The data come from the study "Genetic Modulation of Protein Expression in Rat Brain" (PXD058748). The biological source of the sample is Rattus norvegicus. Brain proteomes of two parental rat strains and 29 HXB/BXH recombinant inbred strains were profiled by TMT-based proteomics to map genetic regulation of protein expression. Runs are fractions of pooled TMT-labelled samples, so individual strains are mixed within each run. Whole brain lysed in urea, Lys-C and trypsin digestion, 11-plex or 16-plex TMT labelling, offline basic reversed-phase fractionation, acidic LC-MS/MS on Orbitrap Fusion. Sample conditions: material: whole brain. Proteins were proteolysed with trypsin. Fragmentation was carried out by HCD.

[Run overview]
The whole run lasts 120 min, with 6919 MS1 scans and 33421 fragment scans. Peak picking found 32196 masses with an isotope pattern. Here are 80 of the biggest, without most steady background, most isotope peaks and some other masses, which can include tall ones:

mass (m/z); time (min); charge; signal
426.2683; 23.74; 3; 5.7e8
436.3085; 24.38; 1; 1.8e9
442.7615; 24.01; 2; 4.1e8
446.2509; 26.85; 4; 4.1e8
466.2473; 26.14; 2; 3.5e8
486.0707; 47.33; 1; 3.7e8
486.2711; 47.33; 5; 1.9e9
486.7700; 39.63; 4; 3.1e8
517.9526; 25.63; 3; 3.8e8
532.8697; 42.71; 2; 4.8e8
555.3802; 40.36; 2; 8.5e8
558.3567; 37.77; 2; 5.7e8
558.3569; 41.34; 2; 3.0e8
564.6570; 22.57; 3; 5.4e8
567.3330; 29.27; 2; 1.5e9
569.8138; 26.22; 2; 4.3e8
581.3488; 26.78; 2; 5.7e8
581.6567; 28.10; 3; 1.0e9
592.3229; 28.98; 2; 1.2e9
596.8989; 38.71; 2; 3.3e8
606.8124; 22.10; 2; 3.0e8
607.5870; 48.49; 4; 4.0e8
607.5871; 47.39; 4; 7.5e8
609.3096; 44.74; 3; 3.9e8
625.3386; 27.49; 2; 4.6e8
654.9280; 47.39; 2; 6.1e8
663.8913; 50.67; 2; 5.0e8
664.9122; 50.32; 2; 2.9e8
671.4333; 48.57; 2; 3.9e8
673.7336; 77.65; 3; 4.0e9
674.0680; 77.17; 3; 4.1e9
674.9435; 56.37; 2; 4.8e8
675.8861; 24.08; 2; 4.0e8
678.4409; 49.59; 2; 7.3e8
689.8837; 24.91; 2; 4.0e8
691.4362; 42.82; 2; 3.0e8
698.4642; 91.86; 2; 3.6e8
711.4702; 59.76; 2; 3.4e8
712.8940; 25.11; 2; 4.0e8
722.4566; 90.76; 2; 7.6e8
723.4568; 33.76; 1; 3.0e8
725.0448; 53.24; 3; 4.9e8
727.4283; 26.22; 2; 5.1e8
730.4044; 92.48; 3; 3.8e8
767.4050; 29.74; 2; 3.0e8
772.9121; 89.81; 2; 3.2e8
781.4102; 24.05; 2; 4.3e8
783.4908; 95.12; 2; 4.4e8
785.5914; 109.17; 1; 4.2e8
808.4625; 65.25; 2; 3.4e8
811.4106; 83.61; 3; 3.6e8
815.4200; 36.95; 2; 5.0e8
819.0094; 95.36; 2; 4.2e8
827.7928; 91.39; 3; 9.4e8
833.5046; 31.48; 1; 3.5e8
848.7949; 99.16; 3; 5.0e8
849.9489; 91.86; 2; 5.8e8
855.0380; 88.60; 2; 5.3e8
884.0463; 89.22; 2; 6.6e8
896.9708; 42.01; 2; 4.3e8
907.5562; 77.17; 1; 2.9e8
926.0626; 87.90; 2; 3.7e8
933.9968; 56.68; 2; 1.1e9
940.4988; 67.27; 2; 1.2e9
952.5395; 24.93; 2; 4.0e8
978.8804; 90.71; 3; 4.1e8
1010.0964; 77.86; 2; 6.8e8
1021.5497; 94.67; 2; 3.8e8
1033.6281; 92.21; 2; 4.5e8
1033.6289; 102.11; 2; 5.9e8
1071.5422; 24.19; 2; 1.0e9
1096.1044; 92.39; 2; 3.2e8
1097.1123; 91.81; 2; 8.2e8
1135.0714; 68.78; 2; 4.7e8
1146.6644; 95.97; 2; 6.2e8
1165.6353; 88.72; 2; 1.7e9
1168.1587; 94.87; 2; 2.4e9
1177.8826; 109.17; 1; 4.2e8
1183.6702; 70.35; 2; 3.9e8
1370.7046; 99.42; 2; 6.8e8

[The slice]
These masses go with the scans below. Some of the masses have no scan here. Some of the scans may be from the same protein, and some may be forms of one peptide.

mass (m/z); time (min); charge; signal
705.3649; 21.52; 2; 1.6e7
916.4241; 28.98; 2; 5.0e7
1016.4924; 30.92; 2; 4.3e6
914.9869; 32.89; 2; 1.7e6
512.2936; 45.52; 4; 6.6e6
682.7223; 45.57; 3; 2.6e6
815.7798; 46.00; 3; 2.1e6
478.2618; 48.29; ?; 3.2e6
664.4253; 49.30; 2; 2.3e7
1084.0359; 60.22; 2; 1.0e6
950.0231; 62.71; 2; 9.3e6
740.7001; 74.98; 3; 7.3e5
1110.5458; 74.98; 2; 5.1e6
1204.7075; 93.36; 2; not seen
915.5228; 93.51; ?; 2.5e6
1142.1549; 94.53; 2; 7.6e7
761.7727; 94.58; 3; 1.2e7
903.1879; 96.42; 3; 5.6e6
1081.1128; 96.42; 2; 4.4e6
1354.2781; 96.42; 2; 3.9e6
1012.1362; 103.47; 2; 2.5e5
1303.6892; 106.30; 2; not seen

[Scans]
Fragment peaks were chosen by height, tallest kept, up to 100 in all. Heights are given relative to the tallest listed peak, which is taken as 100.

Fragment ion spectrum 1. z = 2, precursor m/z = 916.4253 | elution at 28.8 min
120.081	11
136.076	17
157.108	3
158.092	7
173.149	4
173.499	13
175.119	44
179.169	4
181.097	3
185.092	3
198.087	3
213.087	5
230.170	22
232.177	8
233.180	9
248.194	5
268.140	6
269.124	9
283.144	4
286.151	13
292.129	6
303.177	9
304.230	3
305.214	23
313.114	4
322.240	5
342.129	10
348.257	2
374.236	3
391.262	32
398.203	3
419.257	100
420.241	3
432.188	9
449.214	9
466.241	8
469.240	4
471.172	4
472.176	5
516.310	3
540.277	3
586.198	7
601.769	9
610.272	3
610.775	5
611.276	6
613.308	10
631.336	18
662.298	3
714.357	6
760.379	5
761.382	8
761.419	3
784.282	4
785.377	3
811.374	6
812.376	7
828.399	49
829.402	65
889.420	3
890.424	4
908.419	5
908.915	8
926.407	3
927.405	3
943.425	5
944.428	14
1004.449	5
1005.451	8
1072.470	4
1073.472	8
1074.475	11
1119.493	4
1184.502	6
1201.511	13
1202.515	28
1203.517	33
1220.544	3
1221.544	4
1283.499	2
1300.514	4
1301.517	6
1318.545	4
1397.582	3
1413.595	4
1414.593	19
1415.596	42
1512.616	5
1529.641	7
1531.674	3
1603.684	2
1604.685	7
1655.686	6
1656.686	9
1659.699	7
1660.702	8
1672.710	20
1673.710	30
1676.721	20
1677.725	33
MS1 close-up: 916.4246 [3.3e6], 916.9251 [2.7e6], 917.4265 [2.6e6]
Ion assignments:
ion	m/z
b1+	419.257
y6+	828.399
y1+	175.119
b8-NH3+ 13C	1203.517
a1+	391.262
b8-NH3+	1202.515
tag ion	305.214
b3+	631.336
imm(Y)	136.076
y9+	1201.511
y2-NH3+	286.151
imm(F)	120.081
y4+	613.308
internal-PDE	342.129
y2+	303.177
y3-NH3+	449.214
y3+	466.241
y1-NH3+	158.092
internal-PDEED	586.198
y6-NH3+	811.374
internal-YQ	292.129
y5+	714.357
y7+	943.425
internal-PD	213.087
b4+	760.379
b6+	1004.449
internal-PDEE	471.172
y11+	1413.595
y8+	1072.470
b5+ 13C	890.424
b5+	889.420
y7-NH3+ 13C	927.405
b2+	516.310
y7-NH3+	926.407
internal-PD-CO	185.092
y1-H2O+	157.108
Best match: (+304.21)-NPDEEDNTFYQR (99%)
Source protein: Latexin (Lxn, Q64361)

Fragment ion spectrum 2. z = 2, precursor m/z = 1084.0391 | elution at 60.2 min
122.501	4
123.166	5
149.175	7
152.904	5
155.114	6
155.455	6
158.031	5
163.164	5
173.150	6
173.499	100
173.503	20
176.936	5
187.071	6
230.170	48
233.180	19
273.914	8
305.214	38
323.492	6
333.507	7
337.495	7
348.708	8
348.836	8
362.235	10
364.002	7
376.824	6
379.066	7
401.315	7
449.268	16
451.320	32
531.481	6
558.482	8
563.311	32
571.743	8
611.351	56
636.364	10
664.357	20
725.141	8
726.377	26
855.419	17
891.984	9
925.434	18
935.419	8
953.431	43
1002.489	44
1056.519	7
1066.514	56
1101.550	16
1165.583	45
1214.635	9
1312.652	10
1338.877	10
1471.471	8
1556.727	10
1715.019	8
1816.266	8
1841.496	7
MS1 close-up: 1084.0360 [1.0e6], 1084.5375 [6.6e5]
Ion assignments:
ion	m/z
b7+	1066.514
y2+	611.351
b8+	1165.583
y5+	1002.489
b6+	953.431
tag ion	305.214
y1+	451.320
b3+	563.311
y3+	726.377
b4+	664.357
a6+	925.434
y4+	855.419
y6+	1101.550
b2+	449.268
b1+	362.235
b11+	1556.727
a4+	636.364
b9+	1312.652
y7+	1214.635
b6-H2O+	935.419
Best match: (+304.21)-GSNTC(+57.02)ELVFEDC(+57.02)K(+304.21) (99%)
Source protein: Isovaleryl-CoA dehydrogenase, mitochondrial (Ivd, P12007)

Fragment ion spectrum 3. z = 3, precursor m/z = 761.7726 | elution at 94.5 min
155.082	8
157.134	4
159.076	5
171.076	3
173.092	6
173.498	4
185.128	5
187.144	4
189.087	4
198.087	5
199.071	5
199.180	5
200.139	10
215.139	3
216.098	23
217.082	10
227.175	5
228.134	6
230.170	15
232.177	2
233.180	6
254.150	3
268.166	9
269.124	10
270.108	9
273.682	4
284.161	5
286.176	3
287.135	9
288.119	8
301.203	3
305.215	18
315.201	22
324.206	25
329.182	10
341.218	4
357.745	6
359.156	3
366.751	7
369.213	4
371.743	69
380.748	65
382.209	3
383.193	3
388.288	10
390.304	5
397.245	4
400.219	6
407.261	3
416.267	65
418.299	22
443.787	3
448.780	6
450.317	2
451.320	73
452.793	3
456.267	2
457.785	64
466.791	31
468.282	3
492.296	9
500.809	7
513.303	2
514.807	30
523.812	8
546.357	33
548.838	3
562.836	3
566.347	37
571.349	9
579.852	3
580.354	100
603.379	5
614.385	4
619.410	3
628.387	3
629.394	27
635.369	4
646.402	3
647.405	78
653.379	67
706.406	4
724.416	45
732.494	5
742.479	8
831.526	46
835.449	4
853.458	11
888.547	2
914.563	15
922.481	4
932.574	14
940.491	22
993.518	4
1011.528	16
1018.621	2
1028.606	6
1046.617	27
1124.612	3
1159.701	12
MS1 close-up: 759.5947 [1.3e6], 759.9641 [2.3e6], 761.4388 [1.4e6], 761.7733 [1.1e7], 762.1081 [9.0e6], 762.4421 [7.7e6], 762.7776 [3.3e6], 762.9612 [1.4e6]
Ion assignments:
ion	m/z
b3+	647.405
y1+	451.320
y3+	653.379
b5+	831.526
y4+	724.416
y2+	566.347
b2+	546.357
b7+	1046.617
b3-H2O+	629.394
internal-TN	216.098
b1+	418.299
y6+	940.491
tag ion	305.215
y7+	1011.528
b6-H2O+	914.563
b6+	932.574
b8+	1159.701
y5+	853.458
internal-SE	217.082
internal-TNL	329.182
internal-NL-CO	200.139
internal-ATN-H2O	269.124
internal-ATN	287.135
internal-TLA-H2O	268.166
internal-ASE-H2O	270.108
b4-H2O+	742.479
internal-AT-H2O	155.082
internal-ASE	288.119
internal-LATN	400.219
internal-AT	173.092
internal-NL	228.134
b7-H2O+	1028.606
internal-LA	185.128
internal-LL	227.175
internal-TN-H2O	198.087
internal-AS	159.076
internal-LL-CO	199.180
a1+	390.304
internal-SE-H2O	199.071
y7-H2O+	993.518
y5-H2O+	835.449
internal-SE-CO	189.087
y6-H2O+	922.481
y4-H2O+	706.406
internal-NLL	341.218
internal-TL-CO	187.144
y3-H2O+	635.369
internal-LA-CO	157.134
y8+	1124.612
internal-TLA	286.176
a3+	619.410
internal-ASEA	359.156
internal-TL	215.139
a7+	1018.621
Best match: (+304.21)-LQTLATNLLASEASDK(+304.21) (99%)
Source protein: WD repeat-containing protein 7 (Wdr7, Q9ERH3)

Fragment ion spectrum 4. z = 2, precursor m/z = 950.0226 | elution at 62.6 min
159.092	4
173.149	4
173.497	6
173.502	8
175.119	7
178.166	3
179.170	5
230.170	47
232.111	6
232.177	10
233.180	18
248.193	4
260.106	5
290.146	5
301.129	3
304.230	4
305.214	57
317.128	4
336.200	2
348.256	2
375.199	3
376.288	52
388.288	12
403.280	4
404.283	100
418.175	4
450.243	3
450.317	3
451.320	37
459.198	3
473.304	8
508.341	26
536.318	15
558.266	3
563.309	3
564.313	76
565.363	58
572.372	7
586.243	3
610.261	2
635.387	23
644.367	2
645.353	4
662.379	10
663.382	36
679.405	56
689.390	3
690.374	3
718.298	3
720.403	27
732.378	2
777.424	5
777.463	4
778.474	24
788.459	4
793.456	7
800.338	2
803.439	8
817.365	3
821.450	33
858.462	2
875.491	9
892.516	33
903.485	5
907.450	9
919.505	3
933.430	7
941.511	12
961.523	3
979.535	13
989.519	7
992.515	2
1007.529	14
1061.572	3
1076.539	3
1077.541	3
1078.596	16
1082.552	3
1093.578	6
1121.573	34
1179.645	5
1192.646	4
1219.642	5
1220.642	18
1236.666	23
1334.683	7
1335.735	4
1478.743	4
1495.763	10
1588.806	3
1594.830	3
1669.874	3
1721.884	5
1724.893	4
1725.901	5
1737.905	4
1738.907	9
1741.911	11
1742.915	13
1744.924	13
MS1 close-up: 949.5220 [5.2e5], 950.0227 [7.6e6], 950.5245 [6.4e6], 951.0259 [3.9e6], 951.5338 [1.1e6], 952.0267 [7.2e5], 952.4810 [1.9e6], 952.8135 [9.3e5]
Ion assignments:
ion	m/z
b1+	404.283
b2+	564.313
y3+	565.363
tag ion	305.214
y4+	679.405
a1+	376.288
y1+	451.320
b3+	663.382
b7+	1121.573
b5+	821.450
y6+	892.516
b4+	720.403
y2+	508.341
y5+	778.474
y9+	1236.666
a3+	635.387
b8+	1220.642
y7+	1078.596
a2+	536.318
b6+	1007.529
a6+	979.535
p-NH3++	941.511
y11+	1495.763
y4-NH3+	662.379
y6-NH3+	875.491
b5-H2O+	803.439
a5+	793.456
b6-H2O+	989.519
b9+	1334.683
a7+	1093.578
internal-C(+57.02)V-CO	232.111
internal-C(+57.02)V	260.106
y9-NH3+	1219.642
y8+	1179.645
y10+	1335.735
a8+	1192.646
y11-NH3+	1478.743
imm(W)	159.092
internal-C(+57.02)VGT	418.175
internal-C(+57.02)VG	317.128
internal-GTWN	459.198
y7-NH3+	1061.572
internal-WN	301.129
Best match: (+304.21)-VC(+57.02)VGTWNVNGGK(+304.21) (99%)
Source protein: Synaptojanin-1 (Synj1, Q62910)

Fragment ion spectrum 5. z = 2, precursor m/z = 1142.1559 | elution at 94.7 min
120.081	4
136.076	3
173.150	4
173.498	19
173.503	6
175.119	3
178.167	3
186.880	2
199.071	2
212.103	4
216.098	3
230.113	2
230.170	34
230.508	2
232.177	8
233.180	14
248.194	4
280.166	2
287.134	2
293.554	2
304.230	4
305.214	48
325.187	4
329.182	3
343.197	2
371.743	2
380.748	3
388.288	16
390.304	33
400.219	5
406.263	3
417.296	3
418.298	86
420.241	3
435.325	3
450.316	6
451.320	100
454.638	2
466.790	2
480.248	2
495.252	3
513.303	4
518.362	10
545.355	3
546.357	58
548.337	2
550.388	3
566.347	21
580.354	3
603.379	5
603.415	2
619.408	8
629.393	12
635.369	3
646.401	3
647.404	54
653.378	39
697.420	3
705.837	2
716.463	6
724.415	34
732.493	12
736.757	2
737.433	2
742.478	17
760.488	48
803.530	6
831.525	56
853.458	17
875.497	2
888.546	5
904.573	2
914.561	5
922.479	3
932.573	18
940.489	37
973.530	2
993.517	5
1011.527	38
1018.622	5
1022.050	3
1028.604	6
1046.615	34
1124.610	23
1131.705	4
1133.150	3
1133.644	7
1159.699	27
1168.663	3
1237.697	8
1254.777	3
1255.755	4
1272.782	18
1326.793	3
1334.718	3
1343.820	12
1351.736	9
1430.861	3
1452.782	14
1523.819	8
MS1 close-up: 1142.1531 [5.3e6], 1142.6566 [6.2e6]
Same neutral mass as scan 3, at another charge and at about the same time. Recurring here: that scan's y1+, y2+, y3+, y4+, y5+, y6+, y7+ and y8+.
Ion assignments:
ion	m/z
y1+	451.320
b1+	418.298
b2+	546.357
b5+	831.525
b3+	647.404
tag ion	305.214
b4+	760.488
y3+	653.378
y7+	1011.527
y6+	940.489
b7+	1046.615
y4+	724.415
a1+	390.304
b8+	1159.699
y8+	1124.610
y2+	566.347
b6+	932.573
b9+	1272.782
y5+	853.458
b4-H2O+	742.478
y11+	1452.782
a4+	732.493
b10+	1343.820
b3-H2O+	629.393
a2+	518.362
y10+	1351.736
y12+	1523.819
y9+	1237.697
a3+	619.408
p-NH3++	1133.644
b7-H2O+	1028.604
a5+	803.530
b6-H2O+	914.561
y7-H2O+	993.517
a7+	1018.622
internal-LATN	400.219
internal-QTL-H2O	325.187
b9-NH3+	1255.755
a8+	1131.705
internal-QT-H2O	212.103
y6-H2O+	922.479
internal-TN	216.098
p-H2O++	1133.150
b9-H2O+	1254.777
internal-TNL	329.182
b10-NH3+	1326.793
y3-H2O+	635.369
b11+	1430.861
y10-NH3+	1334.718
internal-QT	230.113
internal-ATN	287.134
a6+	904.573
y2-H2O+	548.337
internal-QTL	343.197
Best match: (+304.21)-LQTLATNLLASEASDK(+304.21) (99%)
Source protein: WD repeat-containing protein 7 (Wdr7, Q9ERH3)

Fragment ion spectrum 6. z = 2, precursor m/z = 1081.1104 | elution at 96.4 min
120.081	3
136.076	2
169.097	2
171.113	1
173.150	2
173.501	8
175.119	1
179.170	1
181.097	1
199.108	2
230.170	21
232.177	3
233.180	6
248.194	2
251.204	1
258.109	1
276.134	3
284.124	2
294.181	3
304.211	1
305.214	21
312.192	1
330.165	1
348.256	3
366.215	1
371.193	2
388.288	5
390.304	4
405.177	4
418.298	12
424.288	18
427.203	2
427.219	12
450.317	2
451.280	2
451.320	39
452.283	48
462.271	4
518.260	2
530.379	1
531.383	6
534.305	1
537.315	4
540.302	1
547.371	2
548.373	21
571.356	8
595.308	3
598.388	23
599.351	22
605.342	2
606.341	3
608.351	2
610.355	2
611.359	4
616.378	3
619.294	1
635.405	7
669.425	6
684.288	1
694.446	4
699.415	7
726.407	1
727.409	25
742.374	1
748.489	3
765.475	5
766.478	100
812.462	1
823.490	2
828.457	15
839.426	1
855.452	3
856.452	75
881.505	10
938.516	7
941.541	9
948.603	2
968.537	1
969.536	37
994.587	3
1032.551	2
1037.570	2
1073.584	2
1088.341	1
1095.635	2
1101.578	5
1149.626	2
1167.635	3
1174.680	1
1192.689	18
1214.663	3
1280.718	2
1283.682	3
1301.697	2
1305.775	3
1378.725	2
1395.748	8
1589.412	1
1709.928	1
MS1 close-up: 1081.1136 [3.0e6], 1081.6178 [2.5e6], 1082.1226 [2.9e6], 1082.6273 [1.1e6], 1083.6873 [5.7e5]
Ion assignments:
ion	m/z
y4+	766.478
b4+	856.452
b1+	452.283
y1+	451.320
b5+	969.536
b3+	727.409
y2+	598.388
b2+	599.351
tag ion	305.214
y8+	1192.689
a1+	424.288
a4+	828.457
internal-PTLD	427.219
y5+	881.505
a5+	941.541
a2+	571.356
b9+	1395.748
a3+	699.415
y3+	669.425
internal-FQE	405.177
imm(F)	120.081
y6+	994.587
internal-LPT-H2O	294.181
internal-PTLDPA	595.308
b7+	1167.635
y9+	1305.775
internal-FQ	276.134
internal-PT	199.108
internal-QEL	371.193
internal-DPA	284.124
b8+	1280.718
b9-NH3+	1378.725
internal-PA	169.097
b7-H2O+	1149.626
internal-FQEL	518.260
y7+	1095.635
b4-NH3+	839.426
internal-QE	258.109
internal-TLD	330.165
internal-PT-H2O	181.097
internal-PT-CO	171.113
y8-H2O+	1174.680
internal-LPT	312.192
y12+	1709.928
Best match: (+304.21)-FFQELPTLDPAFK(+304.21) (99%)
Source protein: Pyridoxal-dependent decarboxylase domain-containing protein 1 (Pdxdc1, A0A1W2Q6L1)

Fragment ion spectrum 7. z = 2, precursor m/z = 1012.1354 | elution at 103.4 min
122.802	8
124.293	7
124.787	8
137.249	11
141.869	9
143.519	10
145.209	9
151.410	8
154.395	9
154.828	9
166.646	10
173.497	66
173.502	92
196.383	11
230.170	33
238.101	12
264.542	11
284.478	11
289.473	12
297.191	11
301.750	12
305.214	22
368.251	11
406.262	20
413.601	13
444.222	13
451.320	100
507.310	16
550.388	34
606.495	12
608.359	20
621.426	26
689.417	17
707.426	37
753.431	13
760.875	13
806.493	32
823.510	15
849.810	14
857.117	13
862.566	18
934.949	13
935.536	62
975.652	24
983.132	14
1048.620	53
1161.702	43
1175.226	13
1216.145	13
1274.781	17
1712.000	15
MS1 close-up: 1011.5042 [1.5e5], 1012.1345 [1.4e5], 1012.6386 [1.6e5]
Ion assignments:
ion	m/z
y1+	451.320
b6+	935.536
b7+	1048.620
b8+	1161.702
b4+	707.426
y2+	550.388
b5+	806.493
y3+	621.426
y6+	975.652
tag ion	305.214
b3+	608.359
b1+	406.262
y5+	862.566
b9+	1274.781
b4-H2O+	689.417
b2+	507.310
Best match: (+304.21)-TTTVVEIILQAVK(+304.21) (99%)
Source protein: DNA-binding protein SMUBP-2 (Ighmbp2, Q9EQN5)

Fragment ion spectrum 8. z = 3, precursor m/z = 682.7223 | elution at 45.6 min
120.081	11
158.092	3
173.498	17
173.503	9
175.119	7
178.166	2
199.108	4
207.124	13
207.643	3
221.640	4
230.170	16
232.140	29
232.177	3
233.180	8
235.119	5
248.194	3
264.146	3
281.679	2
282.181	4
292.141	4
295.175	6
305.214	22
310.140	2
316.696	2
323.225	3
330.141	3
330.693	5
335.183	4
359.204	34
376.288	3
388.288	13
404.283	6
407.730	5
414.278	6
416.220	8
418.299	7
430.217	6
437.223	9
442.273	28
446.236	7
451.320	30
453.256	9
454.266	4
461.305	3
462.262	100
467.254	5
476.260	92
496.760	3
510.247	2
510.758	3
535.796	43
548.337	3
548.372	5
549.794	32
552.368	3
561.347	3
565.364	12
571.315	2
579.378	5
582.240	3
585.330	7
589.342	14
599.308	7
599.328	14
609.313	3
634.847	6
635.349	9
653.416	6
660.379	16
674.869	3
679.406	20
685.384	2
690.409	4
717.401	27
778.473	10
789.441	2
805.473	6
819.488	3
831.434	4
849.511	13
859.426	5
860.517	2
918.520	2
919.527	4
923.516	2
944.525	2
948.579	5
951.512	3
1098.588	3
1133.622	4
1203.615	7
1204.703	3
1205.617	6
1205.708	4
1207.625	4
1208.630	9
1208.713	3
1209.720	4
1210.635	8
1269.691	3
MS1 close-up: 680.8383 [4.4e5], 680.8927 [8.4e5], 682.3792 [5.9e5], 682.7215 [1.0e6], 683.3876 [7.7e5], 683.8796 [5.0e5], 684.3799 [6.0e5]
Ion assignments:
ion	m/z
b6++	476.260
b4++	359.204
b7++	549.794
y1+	451.320
b1+	442.273
b4+	717.401
tag ion	305.214
y3+	679.406
b3+	660.379
b2+	589.342
b8++	599.328
internal-PH-CO	207.124
y5+	849.511
y2+	565.364
imm(F)	120.081
y4+	778.473
b9++ 13C	635.349
b2++	295.175
b9++	634.847
a1+	414.278
b5++	407.730
y6+	948.579
internal-PH	235.119
b6-H2O++	467.254
b3++	330.693
b1++	221.640
internal-GPH	292.141
b6+	951.512
a2+	561.347
b7+	1098.588
a6+	923.516
y10-NH3++	685.384
Best match: (+304.21)-HFAGPHFVAVNNK(+304.21) (99%)
Source protein: Tripartite motif-containing protein 3 (Trim3, O70277)

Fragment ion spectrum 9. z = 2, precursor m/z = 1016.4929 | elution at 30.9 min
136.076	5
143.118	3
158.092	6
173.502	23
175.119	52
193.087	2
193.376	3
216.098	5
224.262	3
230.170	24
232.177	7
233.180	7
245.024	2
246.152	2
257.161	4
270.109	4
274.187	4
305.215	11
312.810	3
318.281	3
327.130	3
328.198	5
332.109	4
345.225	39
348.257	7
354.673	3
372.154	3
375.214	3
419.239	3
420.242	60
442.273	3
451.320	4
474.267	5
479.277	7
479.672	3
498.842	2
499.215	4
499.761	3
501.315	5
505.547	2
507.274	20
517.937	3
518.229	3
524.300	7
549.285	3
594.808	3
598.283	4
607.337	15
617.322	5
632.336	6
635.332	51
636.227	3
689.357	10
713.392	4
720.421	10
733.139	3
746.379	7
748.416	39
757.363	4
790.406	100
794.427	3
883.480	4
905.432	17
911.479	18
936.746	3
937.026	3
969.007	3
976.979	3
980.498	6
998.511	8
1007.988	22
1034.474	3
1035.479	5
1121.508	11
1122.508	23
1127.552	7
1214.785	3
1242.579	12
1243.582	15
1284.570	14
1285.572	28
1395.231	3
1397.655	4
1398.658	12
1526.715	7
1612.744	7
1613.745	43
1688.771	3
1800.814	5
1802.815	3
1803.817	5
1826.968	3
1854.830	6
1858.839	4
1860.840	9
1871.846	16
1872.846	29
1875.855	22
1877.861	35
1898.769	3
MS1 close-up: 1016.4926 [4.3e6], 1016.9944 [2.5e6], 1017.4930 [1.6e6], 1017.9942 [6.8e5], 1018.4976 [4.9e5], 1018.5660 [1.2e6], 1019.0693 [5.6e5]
Ion assignments:
ion	m/z
y8+	790.406
b1+	420.242
y1+	175.119
b3+	635.332
y3+	345.225
b4+	748.416
p-NH3++	1007.988
b2+	507.274
b5+	911.479
y9+	905.432
a3+	607.337
b8+ 13C	1243.582
y12+	1284.570
b8+	1242.579
y11+	1121.508
tag ion	305.215
y7+	689.357
a4+	720.421
b6+	998.511
y15+	1612.744
a2+	479.277
b7+	1127.552
y6+	632.336
y1-NH3+	158.092
b6-H2O+	980.498
b3-H2O+	617.322
y3-NH3+	328.198
imm(Y)	136.076
internal-SQ	216.098
y4+	474.267
y13+	1397.655
a5+	883.480
internal-SED	332.109
y2+	274.187
y2-NH3+	257.161
y10+	1034.474
Best match: (+304.21)-DSQIYSEDTGGTEAVR (99%)
Source protein: Non-lysosomal glucosylceramidase (Gba2, Q5M868)

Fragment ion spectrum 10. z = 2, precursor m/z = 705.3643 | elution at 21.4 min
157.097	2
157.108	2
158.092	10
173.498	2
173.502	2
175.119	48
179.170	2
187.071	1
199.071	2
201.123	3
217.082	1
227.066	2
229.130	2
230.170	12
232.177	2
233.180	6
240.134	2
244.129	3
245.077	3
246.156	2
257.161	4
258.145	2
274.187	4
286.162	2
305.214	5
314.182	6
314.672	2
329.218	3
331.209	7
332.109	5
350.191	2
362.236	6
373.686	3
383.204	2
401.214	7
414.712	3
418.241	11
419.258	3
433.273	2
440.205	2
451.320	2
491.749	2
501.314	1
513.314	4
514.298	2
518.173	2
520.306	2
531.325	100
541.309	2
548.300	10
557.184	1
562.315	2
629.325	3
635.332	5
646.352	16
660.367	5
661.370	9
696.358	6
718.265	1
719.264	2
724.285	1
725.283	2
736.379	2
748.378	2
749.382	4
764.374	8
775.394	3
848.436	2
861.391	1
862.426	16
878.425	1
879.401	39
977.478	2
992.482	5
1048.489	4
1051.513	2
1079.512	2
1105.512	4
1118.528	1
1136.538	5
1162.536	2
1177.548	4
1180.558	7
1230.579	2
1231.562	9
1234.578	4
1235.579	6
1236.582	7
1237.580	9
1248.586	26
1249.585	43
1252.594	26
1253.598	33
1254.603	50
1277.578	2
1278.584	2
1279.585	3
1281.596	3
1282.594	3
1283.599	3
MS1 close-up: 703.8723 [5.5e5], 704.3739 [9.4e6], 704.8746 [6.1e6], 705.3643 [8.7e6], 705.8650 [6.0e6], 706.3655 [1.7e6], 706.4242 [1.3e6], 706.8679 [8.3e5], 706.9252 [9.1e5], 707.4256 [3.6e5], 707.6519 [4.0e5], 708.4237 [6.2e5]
Ion assignments:
ion	m/z
y5+	531.325
y1+	175.119
b6+	879.401
y8+	862.426
y6+	646.352
y4+	418.241
y1-NH3+	158.092
b3+	548.300
b5+	764.374
y3+	331.209
y4-NH3+	401.214
b1+	362.236
y3-NH3+	314.182
p-H2O++	696.358
tag ion	305.214
b7+	992.482
internal-SED	332.109
b9+	1136.538
b4+	635.332
y5-H2O+	513.314
y2-NH3+	257.161
y2+	274.187
y10+	1048.489
internal-IS	201.123
internal-SGV	244.129
y7+	775.394
b2+	419.258
y6-NH3+	629.325
internal-ED	245.077
y5-NH3+	514.298
y6-H2O++	314.672
a3+	520.306
internal-ISG-H2O	240.134
b8+	1079.512
a5+	736.379
y1-H2O+	157.108
internal-ES-H2O	199.071
internal-GV	157.097
internal-ISG	258.145
internal-ED-H2O	227.066
internal-ES	217.082
b6-H2O+	861.391
b9-H2O+	1118.528
internal-GE	187.071
Best match: (+304.21)-GGESEDISGVR (99%)
Source protein: Acyl-CoA-binding domain-containing protein 5 (Acbd5, A0FKI7)

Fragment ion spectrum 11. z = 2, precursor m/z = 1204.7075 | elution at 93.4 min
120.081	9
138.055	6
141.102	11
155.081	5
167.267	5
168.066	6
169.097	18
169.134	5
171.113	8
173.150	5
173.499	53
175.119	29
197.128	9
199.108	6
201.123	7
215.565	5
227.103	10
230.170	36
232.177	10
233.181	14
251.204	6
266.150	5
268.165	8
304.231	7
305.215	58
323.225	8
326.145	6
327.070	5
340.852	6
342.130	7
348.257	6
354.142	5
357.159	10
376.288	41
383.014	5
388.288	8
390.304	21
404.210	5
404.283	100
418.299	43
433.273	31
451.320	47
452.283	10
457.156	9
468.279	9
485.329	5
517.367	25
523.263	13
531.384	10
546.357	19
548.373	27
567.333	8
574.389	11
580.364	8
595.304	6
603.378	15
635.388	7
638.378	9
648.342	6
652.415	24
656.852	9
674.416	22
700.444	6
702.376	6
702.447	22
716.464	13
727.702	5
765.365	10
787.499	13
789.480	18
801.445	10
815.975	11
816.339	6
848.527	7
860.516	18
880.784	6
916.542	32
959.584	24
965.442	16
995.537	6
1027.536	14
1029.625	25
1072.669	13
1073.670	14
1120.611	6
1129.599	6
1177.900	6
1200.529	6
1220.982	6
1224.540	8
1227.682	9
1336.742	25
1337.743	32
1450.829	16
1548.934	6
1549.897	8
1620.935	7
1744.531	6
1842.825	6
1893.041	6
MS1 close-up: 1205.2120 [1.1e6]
Ion assignments:
ion	m/z
b1+	404.283
tag ion	305.215
a1+	376.288
y13+ 13C	1337.743
y1+	175.119
y13+	1336.742
b2+	517.367
y6+	652.415
b7+	959.584
b4+	702.447
b6+	860.516
b5+	789.480
b8+ 13C	1073.670
b8+	1072.669
b3+	574.389
internal-PC(+57.02)V	357.159
internal-GLP	268.165
y6-NH3+	635.388
internal-PAP	266.150
Best match: (+304.21)-VIGQSAVLPC(+57.02)VASGLPAPVIR (99%)
Source protein: Neogenin (Neo1, P97603)

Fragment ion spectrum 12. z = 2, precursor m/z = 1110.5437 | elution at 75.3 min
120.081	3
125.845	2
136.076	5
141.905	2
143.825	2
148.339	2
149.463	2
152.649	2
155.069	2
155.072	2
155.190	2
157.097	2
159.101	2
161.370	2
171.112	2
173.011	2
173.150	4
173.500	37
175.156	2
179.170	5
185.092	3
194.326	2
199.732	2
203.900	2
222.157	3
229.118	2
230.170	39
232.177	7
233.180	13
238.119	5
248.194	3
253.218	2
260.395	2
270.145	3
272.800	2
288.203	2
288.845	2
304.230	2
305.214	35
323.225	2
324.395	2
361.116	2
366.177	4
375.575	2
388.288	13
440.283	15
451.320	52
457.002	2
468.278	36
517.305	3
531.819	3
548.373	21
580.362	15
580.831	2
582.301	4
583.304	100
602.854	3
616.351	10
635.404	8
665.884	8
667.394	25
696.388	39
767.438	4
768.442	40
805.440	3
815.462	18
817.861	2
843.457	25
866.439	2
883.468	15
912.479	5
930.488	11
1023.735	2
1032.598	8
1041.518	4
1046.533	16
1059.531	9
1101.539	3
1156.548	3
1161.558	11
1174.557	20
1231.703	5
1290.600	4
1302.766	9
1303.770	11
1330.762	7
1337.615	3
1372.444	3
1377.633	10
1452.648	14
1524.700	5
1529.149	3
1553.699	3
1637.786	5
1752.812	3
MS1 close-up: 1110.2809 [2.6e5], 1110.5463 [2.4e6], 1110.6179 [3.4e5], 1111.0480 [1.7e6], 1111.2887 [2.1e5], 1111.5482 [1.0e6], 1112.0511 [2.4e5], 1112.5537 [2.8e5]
Ion assignments:
ion	m/z
b2+	583.304
y1+	451.320
y4+	768.442
b3+	696.388
b1+	468.278
tag ion	305.214
y3+	667.394
b4+	843.457
b7+	1174.557
a4+	815.462
y6+	1046.533
y2+	580.362
y5+	883.468
a1+	440.283
b9+	1452.648
b5+	930.488
y7+	1161.558
y9+	1377.633
b6+	1059.531
y10+	1524.700
y11+	1637.786
imm(Y)	136.076
b5-H2O+	912.479
y8+	1290.600
b6-H2O+	1041.518
p-H2O++	1101.539
b10+	1553.699
b8+	1337.615
b7-H2O+	1156.548
y12+	1752.812
imm(F)	120.081
y5-NH3+	866.439
internal-DL	229.118
Best match: (+304.21)-YDLFSEDYDTSEK(+304.21) (99%)
Source protein: Synaptojanin-1 (Synj1, Q62910)

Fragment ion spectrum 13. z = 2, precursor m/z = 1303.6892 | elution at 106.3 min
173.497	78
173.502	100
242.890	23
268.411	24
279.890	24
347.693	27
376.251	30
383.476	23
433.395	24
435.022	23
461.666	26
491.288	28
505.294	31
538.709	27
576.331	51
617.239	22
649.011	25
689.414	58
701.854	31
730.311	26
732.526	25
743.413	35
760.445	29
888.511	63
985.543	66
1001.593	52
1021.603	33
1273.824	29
Ion assignments:
ion	m/z
y8+	985.543
b6+	888.511
b4+	689.414
b7+	1001.593
b3+	576.331
y6+	743.413
b2+	505.294
b1+	376.251
b5+	760.445
Best match: (+304.21)-AEALAQISAAFEDLEQALQQR (90%)
Source protein: Tripartite motif-containing protein 3 (Trim3, O70277)

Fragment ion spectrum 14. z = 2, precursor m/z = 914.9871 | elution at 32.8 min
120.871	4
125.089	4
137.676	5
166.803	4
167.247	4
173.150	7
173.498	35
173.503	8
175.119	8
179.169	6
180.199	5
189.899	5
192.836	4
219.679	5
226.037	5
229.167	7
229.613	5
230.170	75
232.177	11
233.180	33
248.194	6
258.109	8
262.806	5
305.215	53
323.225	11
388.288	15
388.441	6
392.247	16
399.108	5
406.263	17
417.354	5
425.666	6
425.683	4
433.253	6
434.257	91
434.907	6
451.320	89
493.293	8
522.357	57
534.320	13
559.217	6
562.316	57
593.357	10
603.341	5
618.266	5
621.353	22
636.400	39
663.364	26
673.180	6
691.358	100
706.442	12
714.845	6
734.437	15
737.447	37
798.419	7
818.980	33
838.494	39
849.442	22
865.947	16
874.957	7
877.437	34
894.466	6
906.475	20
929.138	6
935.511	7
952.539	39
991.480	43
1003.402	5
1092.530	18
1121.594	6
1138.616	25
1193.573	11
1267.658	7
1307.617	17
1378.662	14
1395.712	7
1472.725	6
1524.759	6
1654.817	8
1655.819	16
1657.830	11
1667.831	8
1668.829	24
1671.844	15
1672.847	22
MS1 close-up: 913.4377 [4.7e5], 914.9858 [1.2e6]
Ion assignments:
ion	m/z
b3+	691.358
b1+	434.257
y1+	451.320
y2+	522.357
b2+	562.316
tag ion	305.215
b5+	991.480
y6+	952.539
y3+	636.400
y5+	838.494
y4+	737.447
b4+	877.437
a3+	663.364
y7+	1138.616
a4+	849.442
p-NH3++	906.475
b6+	1092.530
b8+	1307.617
a1+	406.263
b9+	1378.662
a2+	534.320
b7+	1193.573
internal-QE	258.109
y6-NH3+	935.511
y8+	1267.658
y9+	1395.712
y7-NH3+	1121.594
Best match: (+304.21)-EQEWNTTNAK(+304.21) (99%)
Source protein: RAB7A interacting MON1-CCZ1 complex subunit 1 (Rimoc1, A0A0G2JVL5)

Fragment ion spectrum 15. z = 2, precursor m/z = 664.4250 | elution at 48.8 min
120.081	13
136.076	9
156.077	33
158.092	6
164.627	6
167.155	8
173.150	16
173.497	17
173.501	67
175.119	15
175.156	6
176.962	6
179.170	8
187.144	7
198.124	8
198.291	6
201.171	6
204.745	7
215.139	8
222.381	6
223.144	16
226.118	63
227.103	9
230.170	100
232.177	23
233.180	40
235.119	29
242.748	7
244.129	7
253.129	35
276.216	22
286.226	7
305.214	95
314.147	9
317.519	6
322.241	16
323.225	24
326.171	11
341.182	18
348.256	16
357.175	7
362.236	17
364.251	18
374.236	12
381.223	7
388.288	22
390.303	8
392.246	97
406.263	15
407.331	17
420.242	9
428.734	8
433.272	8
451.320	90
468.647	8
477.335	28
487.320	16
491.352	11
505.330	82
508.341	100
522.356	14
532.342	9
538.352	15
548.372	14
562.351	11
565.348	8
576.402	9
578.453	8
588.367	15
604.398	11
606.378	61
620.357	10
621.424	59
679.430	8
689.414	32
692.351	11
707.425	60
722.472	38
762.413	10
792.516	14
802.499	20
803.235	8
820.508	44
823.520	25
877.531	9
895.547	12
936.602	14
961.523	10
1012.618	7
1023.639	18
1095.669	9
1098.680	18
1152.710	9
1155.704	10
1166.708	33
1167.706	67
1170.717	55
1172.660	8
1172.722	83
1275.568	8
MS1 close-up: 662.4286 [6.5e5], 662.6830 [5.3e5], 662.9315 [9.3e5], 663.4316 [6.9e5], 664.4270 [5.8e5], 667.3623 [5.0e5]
Ion assignments:
ion	m/z
y2+	508.341
b1+	392.246
tag ion	305.214
y1+	451.320
b2+	505.330
b3+	606.378
b4+	707.425
y3+	621.424
b5+	820.508
y4+	722.472
b4-H2O+	689.414
a2+	477.335
y5+	823.520
b5-H2O+	802.499
a1+	364.251
b2-H2O+	487.320
b3-H2O+	588.367
a5+	792.516
y6+	936.602
y3-NH3+	604.398
b6+	877.531
a4+	679.430
Best match: (+304.21)-SLTTLGK(+304.21) (99%)
Source protein: Kinesin-like protein KIF1A (Kif1a, F1M4A4) (or a close relative)

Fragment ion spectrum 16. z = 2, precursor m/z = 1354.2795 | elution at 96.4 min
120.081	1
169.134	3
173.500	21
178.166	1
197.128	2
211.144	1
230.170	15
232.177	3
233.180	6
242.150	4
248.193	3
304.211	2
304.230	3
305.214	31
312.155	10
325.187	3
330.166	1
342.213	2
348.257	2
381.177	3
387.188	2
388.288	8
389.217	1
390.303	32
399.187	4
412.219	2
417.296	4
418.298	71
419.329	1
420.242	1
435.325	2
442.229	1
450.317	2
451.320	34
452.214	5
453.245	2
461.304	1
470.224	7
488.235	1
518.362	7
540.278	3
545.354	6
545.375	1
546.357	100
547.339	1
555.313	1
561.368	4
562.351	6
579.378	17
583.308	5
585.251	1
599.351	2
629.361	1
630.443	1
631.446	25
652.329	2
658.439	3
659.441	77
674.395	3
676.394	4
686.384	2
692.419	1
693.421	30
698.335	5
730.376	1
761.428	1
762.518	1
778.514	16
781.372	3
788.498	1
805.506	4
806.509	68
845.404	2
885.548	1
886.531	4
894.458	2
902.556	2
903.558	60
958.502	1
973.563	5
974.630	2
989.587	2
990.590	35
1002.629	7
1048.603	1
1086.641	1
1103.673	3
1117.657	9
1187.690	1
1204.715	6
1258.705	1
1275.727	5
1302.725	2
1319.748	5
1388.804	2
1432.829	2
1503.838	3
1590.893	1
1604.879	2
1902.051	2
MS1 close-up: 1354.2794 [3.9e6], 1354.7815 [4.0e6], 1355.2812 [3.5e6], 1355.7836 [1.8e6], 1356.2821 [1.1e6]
Ion assignments:
ion	m/z
b2+	546.357
b3+	659.441
b1+	418.298
b4+	806.509
b5+	903.558
y6+	990.590
y1+	451.320
a1+	390.303
tag ion	305.214
y3+	693.421
a3+	631.446
y2+	579.378
a4+	778.514
internal-PVD	312.155
b7+	1117.657
a2+	518.362
b6+	1002.629
internal-PVDSA	470.224
y8+	1204.715
y2-NH3+	562.351
internal-PVDSAI	583.308
y6-NH3+	973.563
b9+	1275.727
y9+	1319.748
internal-PVDS	399.187
b5-NH3+	886.531
y2-H2O+	561.368
y3-NH3+	676.394
internal-QI	242.150
internal-PLN	325.187
y7+	1103.673
b11+	1503.838
internal-PV-CO	169.134
internal-PLNQ	453.245
internal-PV	197.128
b15+	1902.051
y9-NH3+	1302.725
a6+	974.630
y10+	1432.829
b12+	1604.879
internal-SPLN	412.219
internal-DSAI	387.188
b10+	1388.804
y12+	1590.893
internal-IDT	330.166
internal-PL	211.144
y8-NH3+	1187.690
b4-H2O+	788.498
b5-H2O+	885.548
b9-NH3+	1258.705
y7-NH3+	1086.641
imm(F)	120.081
internal-QIF	389.217
Best match: (+304.21)-IQIFPVDSAIDTISPLNQK(+304.21) (99%)
Source protein: Protein phosphatase 1 regulatory subunit 21 (Ppp1r21, F1LYZ8)

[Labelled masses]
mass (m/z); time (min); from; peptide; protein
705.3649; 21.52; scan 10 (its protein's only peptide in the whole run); (+304.21)-GGESEDISGVR; Acbd5 (rests on one peptide)
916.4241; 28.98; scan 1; (+304.21)-NPDEEDNTFYQR; Lxn
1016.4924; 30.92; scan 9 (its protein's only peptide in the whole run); (+304.21)-DSQIYSEDTGGTEAVR; Gba2 (rests on one peptide)
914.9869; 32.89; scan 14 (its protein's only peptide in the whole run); (+304.21)-EQEWNTTNAK(+304.21); Rimoc1 (rests on one peptide)
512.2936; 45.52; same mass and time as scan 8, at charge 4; (+304.21)-HFAGPHFVAVNNK(+304.21); Trim3
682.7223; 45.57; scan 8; (+304.21)-HFAGPHFVAVNNK(+304.21); Trim3
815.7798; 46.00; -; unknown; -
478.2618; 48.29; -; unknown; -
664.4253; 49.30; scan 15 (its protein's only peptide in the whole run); (+304.21)-SLTTLGK(+304.21); Kif1a (or a close relative) (rests on one peptide)
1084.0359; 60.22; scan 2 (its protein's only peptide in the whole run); (+304.21)-GSNTC(+57.02)ELVFEDC(+57.02)K(+304.21); Ivd (rests on one peptide)
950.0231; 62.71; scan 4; (+304.21)-VC(+57.02)VGTWNVNGGK(+304.21); Synj1
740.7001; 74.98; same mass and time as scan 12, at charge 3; (+304.21)-YDLFSEDYDTSEK(+304.21); Synj1
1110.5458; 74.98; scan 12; (+304.21)-YDLFSEDYDTSEK(+304.21); Synj1
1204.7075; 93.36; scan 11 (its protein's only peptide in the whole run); (+304.21)-VIGQSAVLPC(+57.02)VASGLPAPVIR; Neo1 (rests on one peptide)
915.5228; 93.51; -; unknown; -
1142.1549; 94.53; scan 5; (+304.21)-LQTLATNLLASEASDK(+304.21); Wdr7
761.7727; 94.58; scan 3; (+304.21)-LQTLATNLLASEASDK(+304.21); Wdr7
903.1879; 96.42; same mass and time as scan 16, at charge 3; (+304.21)-IQIFPVDSAIDTISPLNQK(+304.21); Ppp1r21
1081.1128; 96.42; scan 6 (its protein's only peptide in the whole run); (+304.21)-FFQELPTLDPAFK(+304.21); Pdxdc1 (rests on one peptide)
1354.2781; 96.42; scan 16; (+304.21)-IQIFPVDSAIDTISPLNQK(+304.21); Ppp1r21
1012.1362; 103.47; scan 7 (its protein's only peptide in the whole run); (+304.21)-TTTVVEIILQAVK(+304.21); Ighmbp2 (rests on one peptide)
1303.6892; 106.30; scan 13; (+304.21)-AEALAQISAAFEDLEQALQQR; Trim3

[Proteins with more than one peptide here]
- Scans 4 and 12: 2 peptides of Synaptojanin-1 (Synj1, Q62910). These scans cover residues 535-546 and 786-798 of its 1574 residues.
- Scans 8 and 13: 2 peptides of Tripartite motif-containing protein 3 (Trim3, O70277). These scans cover residues 195-215 and 621-633 of its 744 residues.